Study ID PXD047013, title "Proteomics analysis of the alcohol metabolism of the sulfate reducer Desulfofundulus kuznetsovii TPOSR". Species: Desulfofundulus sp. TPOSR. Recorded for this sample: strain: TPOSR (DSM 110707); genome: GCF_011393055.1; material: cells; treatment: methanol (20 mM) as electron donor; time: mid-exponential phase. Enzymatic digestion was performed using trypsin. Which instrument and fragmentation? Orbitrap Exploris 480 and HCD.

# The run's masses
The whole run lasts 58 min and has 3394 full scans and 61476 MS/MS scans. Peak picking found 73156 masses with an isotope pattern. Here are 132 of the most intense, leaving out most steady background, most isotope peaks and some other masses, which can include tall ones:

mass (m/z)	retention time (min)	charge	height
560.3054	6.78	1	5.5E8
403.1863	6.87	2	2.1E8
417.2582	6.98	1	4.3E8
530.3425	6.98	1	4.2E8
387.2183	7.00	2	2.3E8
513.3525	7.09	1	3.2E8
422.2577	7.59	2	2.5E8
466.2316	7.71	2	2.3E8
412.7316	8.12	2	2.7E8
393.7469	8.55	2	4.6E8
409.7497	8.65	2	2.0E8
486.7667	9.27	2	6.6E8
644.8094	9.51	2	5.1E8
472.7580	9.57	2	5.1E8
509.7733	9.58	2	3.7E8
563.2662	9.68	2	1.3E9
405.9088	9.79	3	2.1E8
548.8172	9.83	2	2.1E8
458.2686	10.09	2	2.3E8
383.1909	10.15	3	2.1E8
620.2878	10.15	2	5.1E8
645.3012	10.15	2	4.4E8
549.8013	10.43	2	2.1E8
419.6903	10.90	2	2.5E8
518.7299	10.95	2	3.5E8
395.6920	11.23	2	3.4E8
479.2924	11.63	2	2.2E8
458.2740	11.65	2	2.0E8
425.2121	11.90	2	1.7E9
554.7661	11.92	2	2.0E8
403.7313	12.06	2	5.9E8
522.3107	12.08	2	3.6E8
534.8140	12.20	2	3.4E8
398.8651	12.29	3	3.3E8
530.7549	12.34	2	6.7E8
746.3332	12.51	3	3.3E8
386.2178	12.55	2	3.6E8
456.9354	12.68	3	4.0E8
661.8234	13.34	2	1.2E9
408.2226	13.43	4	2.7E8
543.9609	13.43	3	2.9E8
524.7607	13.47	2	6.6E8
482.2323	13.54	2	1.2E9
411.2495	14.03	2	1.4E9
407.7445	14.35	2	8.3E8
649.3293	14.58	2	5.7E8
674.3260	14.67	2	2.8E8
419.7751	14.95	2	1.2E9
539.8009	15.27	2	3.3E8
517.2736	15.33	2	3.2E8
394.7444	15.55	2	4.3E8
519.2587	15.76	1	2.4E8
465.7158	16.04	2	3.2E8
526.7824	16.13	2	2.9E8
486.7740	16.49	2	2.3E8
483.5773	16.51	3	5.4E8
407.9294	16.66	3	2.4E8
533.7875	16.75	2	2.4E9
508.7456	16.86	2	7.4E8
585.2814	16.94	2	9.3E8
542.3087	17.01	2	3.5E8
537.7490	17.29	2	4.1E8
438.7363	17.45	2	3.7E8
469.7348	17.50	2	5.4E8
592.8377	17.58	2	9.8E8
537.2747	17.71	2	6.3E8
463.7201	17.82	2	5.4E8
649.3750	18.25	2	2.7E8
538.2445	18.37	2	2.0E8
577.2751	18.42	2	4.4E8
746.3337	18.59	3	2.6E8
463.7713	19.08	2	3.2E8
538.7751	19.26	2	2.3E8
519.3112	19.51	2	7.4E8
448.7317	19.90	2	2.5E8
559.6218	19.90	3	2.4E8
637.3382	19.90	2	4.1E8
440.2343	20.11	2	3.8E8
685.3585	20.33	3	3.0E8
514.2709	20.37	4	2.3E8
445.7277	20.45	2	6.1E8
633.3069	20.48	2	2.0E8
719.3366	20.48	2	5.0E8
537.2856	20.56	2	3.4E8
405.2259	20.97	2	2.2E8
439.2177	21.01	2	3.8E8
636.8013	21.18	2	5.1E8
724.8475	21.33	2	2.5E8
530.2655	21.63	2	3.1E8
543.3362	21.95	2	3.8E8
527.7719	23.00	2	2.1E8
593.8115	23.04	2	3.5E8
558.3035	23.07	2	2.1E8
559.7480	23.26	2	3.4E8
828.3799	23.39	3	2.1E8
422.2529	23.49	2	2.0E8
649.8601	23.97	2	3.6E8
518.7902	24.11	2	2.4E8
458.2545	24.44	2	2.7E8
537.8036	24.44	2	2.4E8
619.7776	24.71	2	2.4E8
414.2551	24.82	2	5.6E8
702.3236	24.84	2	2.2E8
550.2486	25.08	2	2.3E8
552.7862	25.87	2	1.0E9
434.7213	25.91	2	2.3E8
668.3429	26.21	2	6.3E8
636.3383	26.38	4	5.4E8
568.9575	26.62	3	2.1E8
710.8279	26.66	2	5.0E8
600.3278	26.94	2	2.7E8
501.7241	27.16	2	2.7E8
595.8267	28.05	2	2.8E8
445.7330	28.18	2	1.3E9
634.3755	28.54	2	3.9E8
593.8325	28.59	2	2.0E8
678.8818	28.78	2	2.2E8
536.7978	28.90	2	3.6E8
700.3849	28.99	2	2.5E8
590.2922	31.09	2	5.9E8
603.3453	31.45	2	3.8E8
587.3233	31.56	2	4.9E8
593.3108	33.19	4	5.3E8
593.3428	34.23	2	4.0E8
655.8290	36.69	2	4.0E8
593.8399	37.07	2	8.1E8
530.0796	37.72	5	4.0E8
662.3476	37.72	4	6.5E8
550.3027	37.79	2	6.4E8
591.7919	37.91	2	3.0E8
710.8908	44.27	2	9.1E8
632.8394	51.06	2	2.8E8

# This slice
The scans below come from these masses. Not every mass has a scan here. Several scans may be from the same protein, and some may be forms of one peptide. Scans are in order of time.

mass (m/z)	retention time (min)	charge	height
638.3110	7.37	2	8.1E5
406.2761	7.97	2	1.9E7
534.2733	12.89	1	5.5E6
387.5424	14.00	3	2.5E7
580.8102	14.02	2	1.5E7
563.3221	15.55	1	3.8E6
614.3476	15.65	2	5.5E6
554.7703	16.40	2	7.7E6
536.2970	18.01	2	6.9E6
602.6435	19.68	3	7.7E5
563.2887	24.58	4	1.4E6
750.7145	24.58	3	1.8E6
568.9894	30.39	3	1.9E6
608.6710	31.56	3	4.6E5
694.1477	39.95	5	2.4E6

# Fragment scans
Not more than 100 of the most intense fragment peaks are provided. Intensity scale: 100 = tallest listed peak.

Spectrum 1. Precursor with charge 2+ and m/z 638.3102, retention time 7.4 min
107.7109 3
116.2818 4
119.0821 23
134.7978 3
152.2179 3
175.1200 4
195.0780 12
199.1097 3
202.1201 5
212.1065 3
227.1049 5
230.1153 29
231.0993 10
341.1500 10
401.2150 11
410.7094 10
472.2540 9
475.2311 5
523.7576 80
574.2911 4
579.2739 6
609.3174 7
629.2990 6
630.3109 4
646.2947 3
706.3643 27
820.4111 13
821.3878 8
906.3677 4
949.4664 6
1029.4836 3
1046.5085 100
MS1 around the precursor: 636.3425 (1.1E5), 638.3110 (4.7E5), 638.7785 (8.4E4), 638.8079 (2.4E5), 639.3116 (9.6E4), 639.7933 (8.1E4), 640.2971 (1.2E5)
Candidate: TQPENPHAPER
Confidence: 99%
Ion assignments: 175.1200 [y1] | 199.1097 [internal PE-CO] | 202.1201 [a2] | 212.1065 [b2-H2O] | 227.1049 [internal PE] | 230.1153 [b2] | 341.1500 [internal PEN] | 401.2150 [y3] | 410.7094 [y7++] | 472.2540 [y4] | 475.2311 [y8++] | 523.7576 [y9++] | 579.2739 [y10-NH3++] | 609.3174 [y5] | 646.2947 [internal PENPHA] | 706.3643 [y6] | 820.4111 [y7] | 1029.4836 [y9-NH3] | 1046.5085 [y9]

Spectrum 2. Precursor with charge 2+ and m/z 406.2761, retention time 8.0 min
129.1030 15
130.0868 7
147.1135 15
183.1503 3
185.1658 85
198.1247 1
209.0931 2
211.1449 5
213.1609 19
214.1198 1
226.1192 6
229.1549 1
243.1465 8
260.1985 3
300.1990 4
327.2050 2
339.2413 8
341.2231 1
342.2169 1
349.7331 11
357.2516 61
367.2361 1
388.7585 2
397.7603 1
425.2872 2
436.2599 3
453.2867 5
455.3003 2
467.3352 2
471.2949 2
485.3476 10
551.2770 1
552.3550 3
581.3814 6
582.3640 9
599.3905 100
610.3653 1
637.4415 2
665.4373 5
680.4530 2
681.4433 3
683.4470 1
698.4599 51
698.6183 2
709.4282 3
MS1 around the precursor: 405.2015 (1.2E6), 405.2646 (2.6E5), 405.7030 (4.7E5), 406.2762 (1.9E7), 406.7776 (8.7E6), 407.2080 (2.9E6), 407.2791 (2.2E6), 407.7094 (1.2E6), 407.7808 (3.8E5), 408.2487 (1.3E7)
Candidate: LVNKPLK
Confidence: 99%
Ion assignments: 129.1030 [y1-H2O] | 130.0868 [y1-NH3] | 147.1135 [y1] | 183.1503 [internal PL-CO] | 185.1658 [a2] | 211.1449 [internal PL] | 213.1609 [b2] | 214.1198 [internal VN] | 243.1465 [internal NK] | 260.1985 [y2] | 300.1990 [y5++] | 327.2050 [b3] | 339.2413 [y3-H2O] | 341.2231 [y6-NH3++] | 342.2169 [internal VNK] | 349.7331 [y6++] | 357.2516 [y3] | 397.7603 [prec-NH3++] | 453.2867 [internal NKPL] | 455.3003 [b4] | 467.3352 [y4-H2O] | 485.3476 [y4] | 552.3550 [b5] | 582.3640 [y5-NH3] | 599.3905 [y5] | 637.4415 [a6] | 665.4373 [b6] | 698.4599 [y6]

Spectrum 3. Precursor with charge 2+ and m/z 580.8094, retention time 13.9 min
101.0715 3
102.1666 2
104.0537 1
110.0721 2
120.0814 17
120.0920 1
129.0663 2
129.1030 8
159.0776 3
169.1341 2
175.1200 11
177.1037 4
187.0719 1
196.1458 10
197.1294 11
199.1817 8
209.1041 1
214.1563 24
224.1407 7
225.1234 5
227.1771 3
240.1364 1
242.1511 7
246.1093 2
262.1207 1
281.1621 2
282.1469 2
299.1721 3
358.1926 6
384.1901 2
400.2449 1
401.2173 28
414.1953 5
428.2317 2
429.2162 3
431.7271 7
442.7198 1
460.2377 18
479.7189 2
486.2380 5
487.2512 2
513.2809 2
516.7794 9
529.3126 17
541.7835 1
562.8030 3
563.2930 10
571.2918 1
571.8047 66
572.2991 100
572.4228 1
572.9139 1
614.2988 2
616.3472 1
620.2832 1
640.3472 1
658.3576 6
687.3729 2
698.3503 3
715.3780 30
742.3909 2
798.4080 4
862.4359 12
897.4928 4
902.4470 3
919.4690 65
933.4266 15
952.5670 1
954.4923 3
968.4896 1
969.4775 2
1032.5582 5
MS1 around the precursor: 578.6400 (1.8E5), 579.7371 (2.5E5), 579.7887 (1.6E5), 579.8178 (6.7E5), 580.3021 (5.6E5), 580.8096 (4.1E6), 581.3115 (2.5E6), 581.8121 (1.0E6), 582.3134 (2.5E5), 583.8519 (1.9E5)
Candidate: QLGFGEKPER
Confidence: 99%
Ion assignments: 101.0715 [a1] | 120.0814 [imm(F)] | 159.0776 [internal GE-CO] | 175.1200 [y1] | 187.0719 [internal GE] | 214.1563 [a2] | 224.1407 [b2-H2O] | 225.1234 [b2-NH3] | 242.1511 [b2] | 262.1207 [internal GFG] | 281.1621 [b3-H2O] | 282.1469 [b3-NH3] | 299.1721 [b3] | 358.1926 [y6++] | 384.1901 [y3-NH3] | 401.2173 [y3] | 428.2317 [b4-H2O] | 429.2162 [b4-NH3] | 431.7271 [y7++] | 460.2377 [y8++] | 486.2380 [b5-NH3] | 516.7794 [y9++] | 529.3126 [y4] | 571.8047 [prec-H2O++] | 572.2991 [prec-NH3++] | 614.2988 [b6-H2O] | 640.3472 [y5-H2O] | 658.3576 [y5] | 698.3503 [y6-NH3] | 715.3780 [y6] | 742.3909 [b7-H2O] | 902.4470 [y8-NH3] | 919.4690 [y8] | 968.4896 [b9-H2O] | 969.4775 [b9-NH3] | 1032.5582 [y9]

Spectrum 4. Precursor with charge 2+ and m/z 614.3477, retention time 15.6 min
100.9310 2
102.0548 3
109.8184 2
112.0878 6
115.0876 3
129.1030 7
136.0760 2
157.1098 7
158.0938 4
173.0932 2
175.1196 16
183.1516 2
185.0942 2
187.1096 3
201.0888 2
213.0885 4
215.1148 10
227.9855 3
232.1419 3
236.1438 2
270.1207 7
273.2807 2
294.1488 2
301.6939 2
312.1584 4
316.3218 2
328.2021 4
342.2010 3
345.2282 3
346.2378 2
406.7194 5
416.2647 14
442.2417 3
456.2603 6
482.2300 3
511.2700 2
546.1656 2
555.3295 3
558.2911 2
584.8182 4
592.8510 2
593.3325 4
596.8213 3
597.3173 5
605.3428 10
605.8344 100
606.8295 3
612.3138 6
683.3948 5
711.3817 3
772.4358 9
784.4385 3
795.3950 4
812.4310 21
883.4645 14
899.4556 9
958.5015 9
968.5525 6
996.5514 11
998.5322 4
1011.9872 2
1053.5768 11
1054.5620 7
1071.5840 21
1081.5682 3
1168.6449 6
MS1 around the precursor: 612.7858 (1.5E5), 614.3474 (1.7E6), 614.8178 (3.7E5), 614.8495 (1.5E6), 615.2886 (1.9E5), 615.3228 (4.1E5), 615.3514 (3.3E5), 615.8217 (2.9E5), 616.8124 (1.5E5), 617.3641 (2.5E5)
Candidate: RLGEVQEAIGR
Confidence: 99%
Ion assignments: 102.0548 [imm(E)] | 112.0878 [imm(R-NH3)] | 157.1098 [y1-H2O] | 158.0938 [y1-NH3] | 173.0932 [internal EA-CO] | 175.1196 [y1] | 201.0888 [internal EA] | 215.1148 [y2-NH3] | 232.1419 [y2] | 328.2021 [y3-NH3] | 342.2010 [b6++] | 345.2282 [y3] | 406.7194 [b7++] | 416.2647 [y4] | 442.2417 [b8++] | 456.2603 [b4] | 555.3295 [b5] | 605.3428 [prec-H2O++] | 605.8344 [prec-NH3++] | 683.3948 [b6] | 772.4358 [y7] | 784.4385 [a7] | 812.4310 [b7] | 883.4645 [b8] | 958.5015 [y9] | 968.5525 [a9] | 996.5514 [b9] | 1053.5768 [b10] | 1054.5620 [y10-NH3] | 1071.5840 [y10]

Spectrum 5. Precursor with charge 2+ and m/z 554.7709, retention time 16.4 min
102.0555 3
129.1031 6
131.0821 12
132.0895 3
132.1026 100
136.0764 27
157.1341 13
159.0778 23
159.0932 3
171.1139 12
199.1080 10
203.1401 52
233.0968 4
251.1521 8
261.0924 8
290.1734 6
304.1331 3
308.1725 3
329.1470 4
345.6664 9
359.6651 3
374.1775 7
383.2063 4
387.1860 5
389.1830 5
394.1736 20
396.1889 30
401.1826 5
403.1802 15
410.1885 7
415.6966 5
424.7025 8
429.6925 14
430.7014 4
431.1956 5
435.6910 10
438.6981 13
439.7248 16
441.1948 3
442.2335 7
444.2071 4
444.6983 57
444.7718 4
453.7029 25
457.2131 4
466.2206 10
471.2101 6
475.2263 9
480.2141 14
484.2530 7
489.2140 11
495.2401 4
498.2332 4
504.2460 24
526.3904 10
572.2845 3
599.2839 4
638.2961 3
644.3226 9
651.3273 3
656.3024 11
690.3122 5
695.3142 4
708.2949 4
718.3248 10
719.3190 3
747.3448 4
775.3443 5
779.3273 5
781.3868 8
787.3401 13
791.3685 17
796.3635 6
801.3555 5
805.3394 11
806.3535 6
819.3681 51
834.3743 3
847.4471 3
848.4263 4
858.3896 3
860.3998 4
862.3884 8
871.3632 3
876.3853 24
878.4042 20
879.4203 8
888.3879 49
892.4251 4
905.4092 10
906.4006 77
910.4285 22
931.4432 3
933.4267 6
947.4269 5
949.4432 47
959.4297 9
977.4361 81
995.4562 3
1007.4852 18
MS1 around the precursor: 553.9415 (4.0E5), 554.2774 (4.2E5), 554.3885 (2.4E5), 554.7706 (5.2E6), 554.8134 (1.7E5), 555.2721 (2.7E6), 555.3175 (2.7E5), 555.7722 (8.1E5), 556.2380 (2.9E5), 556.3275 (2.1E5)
Candidate: TPERDGYSAI
Confidence: 99%
Ion assignments: 102.0555 [imm(E)] | 131.0821 [internal SA-CO] | 132.1026 [y1] | 136.0764 [imm(Y)] | 159.0778 [internal SA] | 171.1139 [a2] | 199.1080 [b2] | 203.1401 [y2] | 290.1734 [y3] | 383.2063 [internal PER] | 401.1826 [b7-H2O++] | 410.1885 [b7++] | 444.6983 [b8-H2O++] | 453.7029 [b8++] | 480.2141 [b9-H2O++] | 484.2530 [b4] | 495.2401 [y9-H2O++] | 498.2332 [internal PERD] | 504.2460 [y9++] | 599.2839 [b5] | 638.2961 [b6-H2O] | 656.3024 [b6] | 781.3868 [y7] | 791.3685 [a7] | 801.3555 [b7-H2O] | 819.3681 [b7] | 878.4042 [a8] | 888.3879 [b8-H2O] | 892.4251 [y8-H2O] | 906.4006 [b8] | 910.4285 [y8] | 949.4432 [a9] | 959.4297 [b9-H2O] | 977.4361 [b9] | 1007.4852 [y9]

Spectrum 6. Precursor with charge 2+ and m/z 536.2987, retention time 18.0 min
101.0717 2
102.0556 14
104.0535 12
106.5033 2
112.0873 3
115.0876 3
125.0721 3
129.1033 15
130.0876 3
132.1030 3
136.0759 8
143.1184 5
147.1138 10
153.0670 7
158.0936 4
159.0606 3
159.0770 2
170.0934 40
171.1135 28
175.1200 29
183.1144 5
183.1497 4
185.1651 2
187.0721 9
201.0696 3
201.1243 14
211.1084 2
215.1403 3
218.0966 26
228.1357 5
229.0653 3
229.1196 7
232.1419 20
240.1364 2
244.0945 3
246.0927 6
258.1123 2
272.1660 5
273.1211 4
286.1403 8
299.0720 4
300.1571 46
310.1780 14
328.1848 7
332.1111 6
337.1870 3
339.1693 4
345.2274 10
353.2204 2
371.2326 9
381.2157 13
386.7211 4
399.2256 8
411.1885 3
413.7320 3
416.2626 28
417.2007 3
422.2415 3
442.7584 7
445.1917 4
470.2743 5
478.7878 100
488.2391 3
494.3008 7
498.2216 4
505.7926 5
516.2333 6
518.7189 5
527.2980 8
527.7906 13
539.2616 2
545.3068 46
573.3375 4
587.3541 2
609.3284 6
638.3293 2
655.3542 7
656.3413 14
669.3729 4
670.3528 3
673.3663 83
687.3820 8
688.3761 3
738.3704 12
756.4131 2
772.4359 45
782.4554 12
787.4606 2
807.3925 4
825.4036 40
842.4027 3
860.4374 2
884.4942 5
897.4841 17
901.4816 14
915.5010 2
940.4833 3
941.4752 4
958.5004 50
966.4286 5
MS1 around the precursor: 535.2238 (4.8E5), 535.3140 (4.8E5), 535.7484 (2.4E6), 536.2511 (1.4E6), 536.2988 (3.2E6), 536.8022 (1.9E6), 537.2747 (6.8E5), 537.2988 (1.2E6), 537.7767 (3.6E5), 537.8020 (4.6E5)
Compared with scan 4, the neutral mass is about 156.10 Da lighter. The peaks in common include that scan's y1, y2, y3, y4, y7 and y9. Shifted by that mass: scan 4's b4 to 300.1571 (b3 here), b5 to 399.2256 (b4 here).
Candidate: LGEVQEAIGR
Confidence: 99%
Ion assignments: 101.0717 [imm(Q)] | 102.0556 [imm(E)] | 112.0873 [imm(R-NH3)] | 143.1184 [a2] | 158.0936 [y1-NH3] | 159.0770 [internal GE-CO] | 171.1135 [b2] | 175.1200 [y1] | 187.0721 [internal GE] | 201.1243 [internal EV-CO] | 211.1084 [internal EV-H2O] | 228.1357 [internal VQ] | 229.1196 [internal EV] | 232.1419 [y2] | 258.1123 [internal QE] | 286.1403 [internal GEV] | 300.1571 [b3] | 328.1848 [y6-H2O++] | 337.1870 [y6++] | 345.2274 [y3] | 371.2326 [a4] | 381.2157 [b4-H2O] | 386.7211 [y7++] | 399.2256 [b4] | 416.2626 [y4] | 545.3068 [y5] | 655.3542 [y6-H2O] | 656.3413 [y6-NH3] | 673.3663 [y6] | 772.4359 [y7] | 901.4816 [y8] | 940.4833 [y9-H2O] | 941.4752 [y9-NH3] | 958.5004 [y9]

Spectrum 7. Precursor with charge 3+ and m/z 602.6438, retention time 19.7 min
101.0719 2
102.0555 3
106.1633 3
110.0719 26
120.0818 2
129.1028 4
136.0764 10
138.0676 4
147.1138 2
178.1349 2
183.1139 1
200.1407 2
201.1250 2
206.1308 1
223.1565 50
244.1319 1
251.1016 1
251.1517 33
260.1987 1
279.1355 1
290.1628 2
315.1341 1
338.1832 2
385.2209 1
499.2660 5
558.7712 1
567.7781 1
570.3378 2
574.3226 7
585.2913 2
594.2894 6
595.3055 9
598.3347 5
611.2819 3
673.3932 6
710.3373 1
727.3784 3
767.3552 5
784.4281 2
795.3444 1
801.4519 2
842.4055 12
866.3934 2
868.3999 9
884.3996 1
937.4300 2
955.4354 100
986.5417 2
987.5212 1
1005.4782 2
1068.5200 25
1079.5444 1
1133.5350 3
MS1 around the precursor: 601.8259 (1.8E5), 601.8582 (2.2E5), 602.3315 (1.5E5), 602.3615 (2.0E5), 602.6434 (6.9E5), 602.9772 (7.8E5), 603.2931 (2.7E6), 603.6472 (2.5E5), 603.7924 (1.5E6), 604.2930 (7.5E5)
Candidate: RVENVEDYQVGQEIK
Confidence: 99%
Ion assignments: 101.0719 [imm(Q)] | 102.0555 [imm(E)] | 120.0818 [b2-NH3++] | 129.1028 [y1-H2O] | 136.0764 [imm(Y)] | 147.1138 [y1] | 260.1987 [y2] | 385.2209 [b3] | 499.2660 [b4] | 570.3378 [a5] | 574.3226 [y5] | 598.3347 [b5] | 673.3932 [y6] | 727.3784 [b6] | 767.3552 [y13-NH3++] | 784.4281 [y7-NH3] | 801.4519 [y7] | 842.4055 [b7] | 1005.4782 [b8] | 1079.5444 [y9] | 1133.5350 [b9]

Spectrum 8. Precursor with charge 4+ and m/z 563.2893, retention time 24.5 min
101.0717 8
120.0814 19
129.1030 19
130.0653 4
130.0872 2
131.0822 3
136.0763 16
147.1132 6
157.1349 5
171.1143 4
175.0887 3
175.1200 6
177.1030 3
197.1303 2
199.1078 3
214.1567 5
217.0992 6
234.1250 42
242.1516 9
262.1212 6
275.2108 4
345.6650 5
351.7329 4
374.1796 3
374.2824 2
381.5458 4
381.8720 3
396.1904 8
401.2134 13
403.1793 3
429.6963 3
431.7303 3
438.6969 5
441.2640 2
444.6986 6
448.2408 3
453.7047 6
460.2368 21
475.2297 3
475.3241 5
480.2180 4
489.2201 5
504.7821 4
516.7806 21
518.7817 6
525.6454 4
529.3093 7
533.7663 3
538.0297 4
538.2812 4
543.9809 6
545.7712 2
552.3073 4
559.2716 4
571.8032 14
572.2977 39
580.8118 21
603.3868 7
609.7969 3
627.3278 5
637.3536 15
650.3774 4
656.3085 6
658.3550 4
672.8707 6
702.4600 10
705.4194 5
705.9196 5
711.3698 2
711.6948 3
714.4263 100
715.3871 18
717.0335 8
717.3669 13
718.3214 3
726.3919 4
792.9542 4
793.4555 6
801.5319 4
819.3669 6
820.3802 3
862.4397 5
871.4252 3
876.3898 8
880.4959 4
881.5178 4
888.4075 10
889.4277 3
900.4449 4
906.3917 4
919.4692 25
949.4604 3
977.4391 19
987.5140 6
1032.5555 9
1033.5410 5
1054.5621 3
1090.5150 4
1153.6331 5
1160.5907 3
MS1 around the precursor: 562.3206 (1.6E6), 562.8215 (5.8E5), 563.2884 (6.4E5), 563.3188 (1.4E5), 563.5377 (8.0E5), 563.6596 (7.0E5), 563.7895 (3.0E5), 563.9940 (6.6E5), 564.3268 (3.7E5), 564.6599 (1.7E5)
Relative to scan 3, this peptide measures about 1089.52 Da heavier. The peaks in common include that scan's y4, y5, y6, y7++, y8, y8++, y9 and y9++.
Candidate: TPERDGYSAIQLGFGEKPER
Confidence: 99%
Ion assignments: 101.0717 [imm(Q)] | 120.0814 [imm(F)] | 136.0763 [imm(Y)] | 171.1143 [a2] | 175.1200 [y1] | 199.1078 [b2] | 214.1567 [internal IQ-CO] | 242.1516 [internal IQ] | 262.1212 [internal GFG] | 401.2134 [y3] | 431.7303 [y7++] | 444.6986 [b8-H2O++] | 453.7047 [b8++] | 460.2368 [y8++] | 480.2180 [b9-H2O++] | 489.2201 [b9++] | 516.7806 [y9++] | 529.3093 [y4] | 538.0297 [y19++++] | 538.2812 [y19++++ 13C] | 545.7712 [b10++] | 571.8032 [y10-H2O++] | 572.2977 [y10-NH3++] | 580.8118 [y10++] | 609.7969 [b11++] | 637.3536 [y11++] | 656.3085 [b6] | 658.3550 [y5] | 672.8707 [y12++] | 715.3871 [y6] | 717.0335 [y19+++] | 717.3669 [y19+++ 13C] | 718.3214 [internal PERDGY] | 819.3669 [b7] | 862.4397 [y7] | 888.4075 [b8-H2O] | 906.3917 [b8] | 919.4692 [y8] | 977.4391 [b9] | 1032.5555 [y9] | 1090.5150 [b10]

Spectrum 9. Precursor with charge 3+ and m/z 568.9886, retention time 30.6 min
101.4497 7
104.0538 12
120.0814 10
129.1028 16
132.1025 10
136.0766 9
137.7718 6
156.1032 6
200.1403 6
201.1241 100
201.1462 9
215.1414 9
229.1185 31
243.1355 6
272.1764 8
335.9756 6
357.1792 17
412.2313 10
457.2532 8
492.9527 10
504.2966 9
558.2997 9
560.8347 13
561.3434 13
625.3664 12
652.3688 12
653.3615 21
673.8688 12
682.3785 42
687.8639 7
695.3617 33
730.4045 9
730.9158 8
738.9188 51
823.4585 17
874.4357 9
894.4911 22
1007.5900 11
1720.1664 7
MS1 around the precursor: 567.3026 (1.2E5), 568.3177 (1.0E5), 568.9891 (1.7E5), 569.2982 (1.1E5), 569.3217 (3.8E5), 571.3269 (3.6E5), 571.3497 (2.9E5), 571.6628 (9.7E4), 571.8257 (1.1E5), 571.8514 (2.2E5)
Candidate: DILNELLAKHTGQPR
Confidence: 99%
Ion assignments: 200.1403 [internal AK] | 201.1241 [a2] | 215.1414 [internal EL-CO] | 229.1185 [b2] | 243.1355 [internal EL] | 272.1764 [y2] | 357.1792 [internal LNE] | 412.2313 [y7++] | 457.2532 [y4] | 492.9527 [y13+++] | 504.2966 [y9++] | 558.2997 [y5] | 560.8347 [y10++] | 625.3664 [y11++] | 653.3615 [b12++] | 673.8688 [y12-NH3++] | 682.3785 [y12++] | 695.3617 [y6] | 730.4045 [y13-NH3++] | 738.9188 [y13++] | 823.4585 [y7] | 894.4911 [y8] | 1007.5900 [y9]

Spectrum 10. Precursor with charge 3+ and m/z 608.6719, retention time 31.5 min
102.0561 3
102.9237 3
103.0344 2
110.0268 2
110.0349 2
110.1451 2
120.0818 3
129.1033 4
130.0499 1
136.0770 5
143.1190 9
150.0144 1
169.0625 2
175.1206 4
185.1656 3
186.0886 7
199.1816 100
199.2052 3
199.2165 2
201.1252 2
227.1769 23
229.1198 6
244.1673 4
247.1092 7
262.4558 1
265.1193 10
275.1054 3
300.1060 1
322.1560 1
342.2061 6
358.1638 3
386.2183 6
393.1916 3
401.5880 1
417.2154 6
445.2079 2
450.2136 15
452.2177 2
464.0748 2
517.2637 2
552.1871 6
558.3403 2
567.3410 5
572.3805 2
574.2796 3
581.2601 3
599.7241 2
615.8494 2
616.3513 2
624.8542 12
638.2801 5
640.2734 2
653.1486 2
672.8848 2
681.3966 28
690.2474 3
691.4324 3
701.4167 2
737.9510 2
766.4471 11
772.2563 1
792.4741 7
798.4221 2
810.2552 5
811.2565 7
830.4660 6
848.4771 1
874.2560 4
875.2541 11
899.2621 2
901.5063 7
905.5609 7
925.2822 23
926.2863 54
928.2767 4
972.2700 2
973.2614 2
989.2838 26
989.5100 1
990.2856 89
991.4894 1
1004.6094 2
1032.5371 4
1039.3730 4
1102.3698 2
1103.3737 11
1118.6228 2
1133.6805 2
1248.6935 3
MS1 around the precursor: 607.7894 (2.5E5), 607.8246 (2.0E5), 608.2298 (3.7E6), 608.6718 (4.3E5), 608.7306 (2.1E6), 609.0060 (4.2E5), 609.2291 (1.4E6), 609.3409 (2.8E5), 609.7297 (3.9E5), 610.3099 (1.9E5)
Candidate: EYGIIDEVLTYRKPK
Confidence: 99%
Ion assignments: 102.0561 [a1] | 129.1033 [y1-H2O] | 136.0770 [imm(Y)] | 244.1673 [y2] | 265.1193 [a2] | 275.1054 [b2-H2O] | 445.2079 [b4-H2O] | 558.3403 [y9-H2O++] | 567.3410 [y9++] | 615.8494 [y10-H2O++] | 616.3513 [y10-NH3++] | 624.8542 [y10++] | 672.8848 [y11-NH3++] | 681.3966 [y11++] | 691.4324 [y5] | 737.9510 [y12++] | 766.4471 [y13++] | 792.4741 [y6] | 905.5609 [y7] | 1004.6094 [y8] | 1032.5371 [b9] | 1133.6805 [y9] | 1248.6935 [y10]

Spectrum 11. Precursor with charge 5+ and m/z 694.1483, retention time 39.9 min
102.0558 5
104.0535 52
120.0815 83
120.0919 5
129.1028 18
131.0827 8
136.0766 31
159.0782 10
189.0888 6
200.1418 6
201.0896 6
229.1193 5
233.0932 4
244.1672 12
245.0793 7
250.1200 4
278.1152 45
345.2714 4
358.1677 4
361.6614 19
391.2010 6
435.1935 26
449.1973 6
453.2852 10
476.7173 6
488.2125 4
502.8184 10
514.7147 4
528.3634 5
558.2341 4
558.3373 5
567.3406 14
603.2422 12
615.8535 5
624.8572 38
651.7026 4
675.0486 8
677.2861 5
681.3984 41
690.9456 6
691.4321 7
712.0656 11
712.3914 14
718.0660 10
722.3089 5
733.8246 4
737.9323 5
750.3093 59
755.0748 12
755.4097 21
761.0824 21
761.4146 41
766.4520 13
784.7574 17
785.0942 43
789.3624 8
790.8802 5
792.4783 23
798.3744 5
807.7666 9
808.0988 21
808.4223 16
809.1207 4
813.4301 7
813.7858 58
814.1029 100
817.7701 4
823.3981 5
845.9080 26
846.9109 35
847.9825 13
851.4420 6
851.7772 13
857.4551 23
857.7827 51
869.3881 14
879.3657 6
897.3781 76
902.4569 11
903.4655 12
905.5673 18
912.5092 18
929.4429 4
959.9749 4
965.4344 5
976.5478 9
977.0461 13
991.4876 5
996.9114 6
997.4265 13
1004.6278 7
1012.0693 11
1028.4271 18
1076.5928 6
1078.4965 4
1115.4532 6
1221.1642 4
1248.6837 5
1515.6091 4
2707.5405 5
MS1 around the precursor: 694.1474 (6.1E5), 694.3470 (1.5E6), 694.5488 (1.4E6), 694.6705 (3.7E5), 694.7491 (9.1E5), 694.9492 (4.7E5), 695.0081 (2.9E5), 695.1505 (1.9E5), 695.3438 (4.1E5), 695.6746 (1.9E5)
Against scan 10, the neutral mass is about 1642.71 Da heavier. Shared peaks include scan 10's y6, y7, y8, y9++, y10, y10++, y11++ and y13++.
Candidate: DTDRDFFMSAEEAKEYGIIDEVLTYRKPK
Confidence: 99%
Ion assignments: 102.0558 [imm(E)] | 104.0535 [imm(M)] | 120.0815 [imm(F)] | 129.1028 [y1-H2O] | 131.0827 [internal SA-CO] | 136.0766 [imm(Y)] | 159.0782 [internal SA] | 189.0888 [a2] | 200.1418 [internal AK] | 201.0896 [internal AE] | 229.1193 [internal ID] | 244.1672 [y2] | 245.0793 [internal DE] | 449.1973 [b7++] | 453.2852 [y7++] | 488.2125 [b4] | 502.8184 [y8++] | 514.7147 [b8++] | 528.3634 [y4] | 558.2341 [b9++] | 558.3373 [y9-H2O++] | 567.3406 [y9++] | 603.2422 [b5] | 615.8535 [y10-H2O++] | 624.8572 [y10++] | 675.0486 [y17+++] | 681.3984 [y11++] | 691.4321 [y5] | 718.0660 [y18+++] | 737.9323 [y12++] | 750.3093 [b6] | 761.0824 [y19+++] | 761.4146 [y19+++ 13C] | 766.4520 [y13++] | 784.7574 [y20+++] | 785.0942 [y20+++ 13C] | 792.4783 [y6] | 847.9825 [y14++] | 857.4551 [y22+++] | 857.7827 [y22+++ 13C] | 869.3881 [a7] | 879.3657 [b7-H2O] | 897.3781 [b7] | 905.5673 [y7] | 912.5092 [y15++] | 976.5478 [y16++] | 977.0461 [y16++ 13C] | 996.9114 [b17++] | 1004.6278 [y8] | 1012.0693 [y17++] | 1028.4271 [b8] | 1076.5928 [y18++] | 1115.4532 [b9] | 1248.6837 [y10] | 1515.6091 [b13]

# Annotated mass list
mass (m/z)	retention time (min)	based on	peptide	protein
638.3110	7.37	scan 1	TQPENPHAPER	MoxR-like ATPase (A0A1M6ALU6)
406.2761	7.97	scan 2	LVNKPLK	rplC
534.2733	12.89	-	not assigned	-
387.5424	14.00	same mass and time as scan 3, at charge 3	QLGFGEKPER	rplC
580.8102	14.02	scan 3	QLGFGEKPER	rplC
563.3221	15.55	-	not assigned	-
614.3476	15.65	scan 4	RLGEVQEAIGR	MoxR-like ATPase (A0A1M6ALU6)
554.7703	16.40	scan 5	TPERDGYSAI	rplC
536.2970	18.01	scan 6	LGEVQEAIGR	MoxR-like ATPase (A0A1M6ALU6)
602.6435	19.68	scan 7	RVENVEDYQVGQEIK	rplC
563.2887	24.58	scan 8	TPERDGYSAIQLGFGEKPER	rplC
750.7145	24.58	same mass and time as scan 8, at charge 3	TPERDGYSAIQLGFGEKPER	rplC
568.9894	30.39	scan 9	DILNELLAKHTGQPR	clpP
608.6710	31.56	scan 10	EYGIIDEVLTYRKPK	clpP
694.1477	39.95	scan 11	DTDRDFFMSAEEAKEYGIIDEVLTYRKPK	clpP

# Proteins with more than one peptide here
- Scans 1, 4 and 6: 3 peptides of MoxR-like ATPase (SAMN02745219_00196, A0A1M6ALU6, Desulfofundulus thermosubterraneus). These scans cover residues 38-48 and 264-274 of its 352 residues.
- Scans 2, 3, 5, 7 and 8: 5 peptides of Large ribosomal subunit protein uL3 (rplC, A0A1M6G7L0, Desulfofundulus thermosubterraneus). These scans cover residues 40-66 and 84-98 of its 209 residues.
- Scans 9, 10 and 11: 3 peptides of ATP-dependent Clp protease proteolytic subunit (clpP, A0A1M6IYQ1, Desulfofundulus thermosubterraneus). These scans cover residues 149-163 and 169-197 of its 197 residues.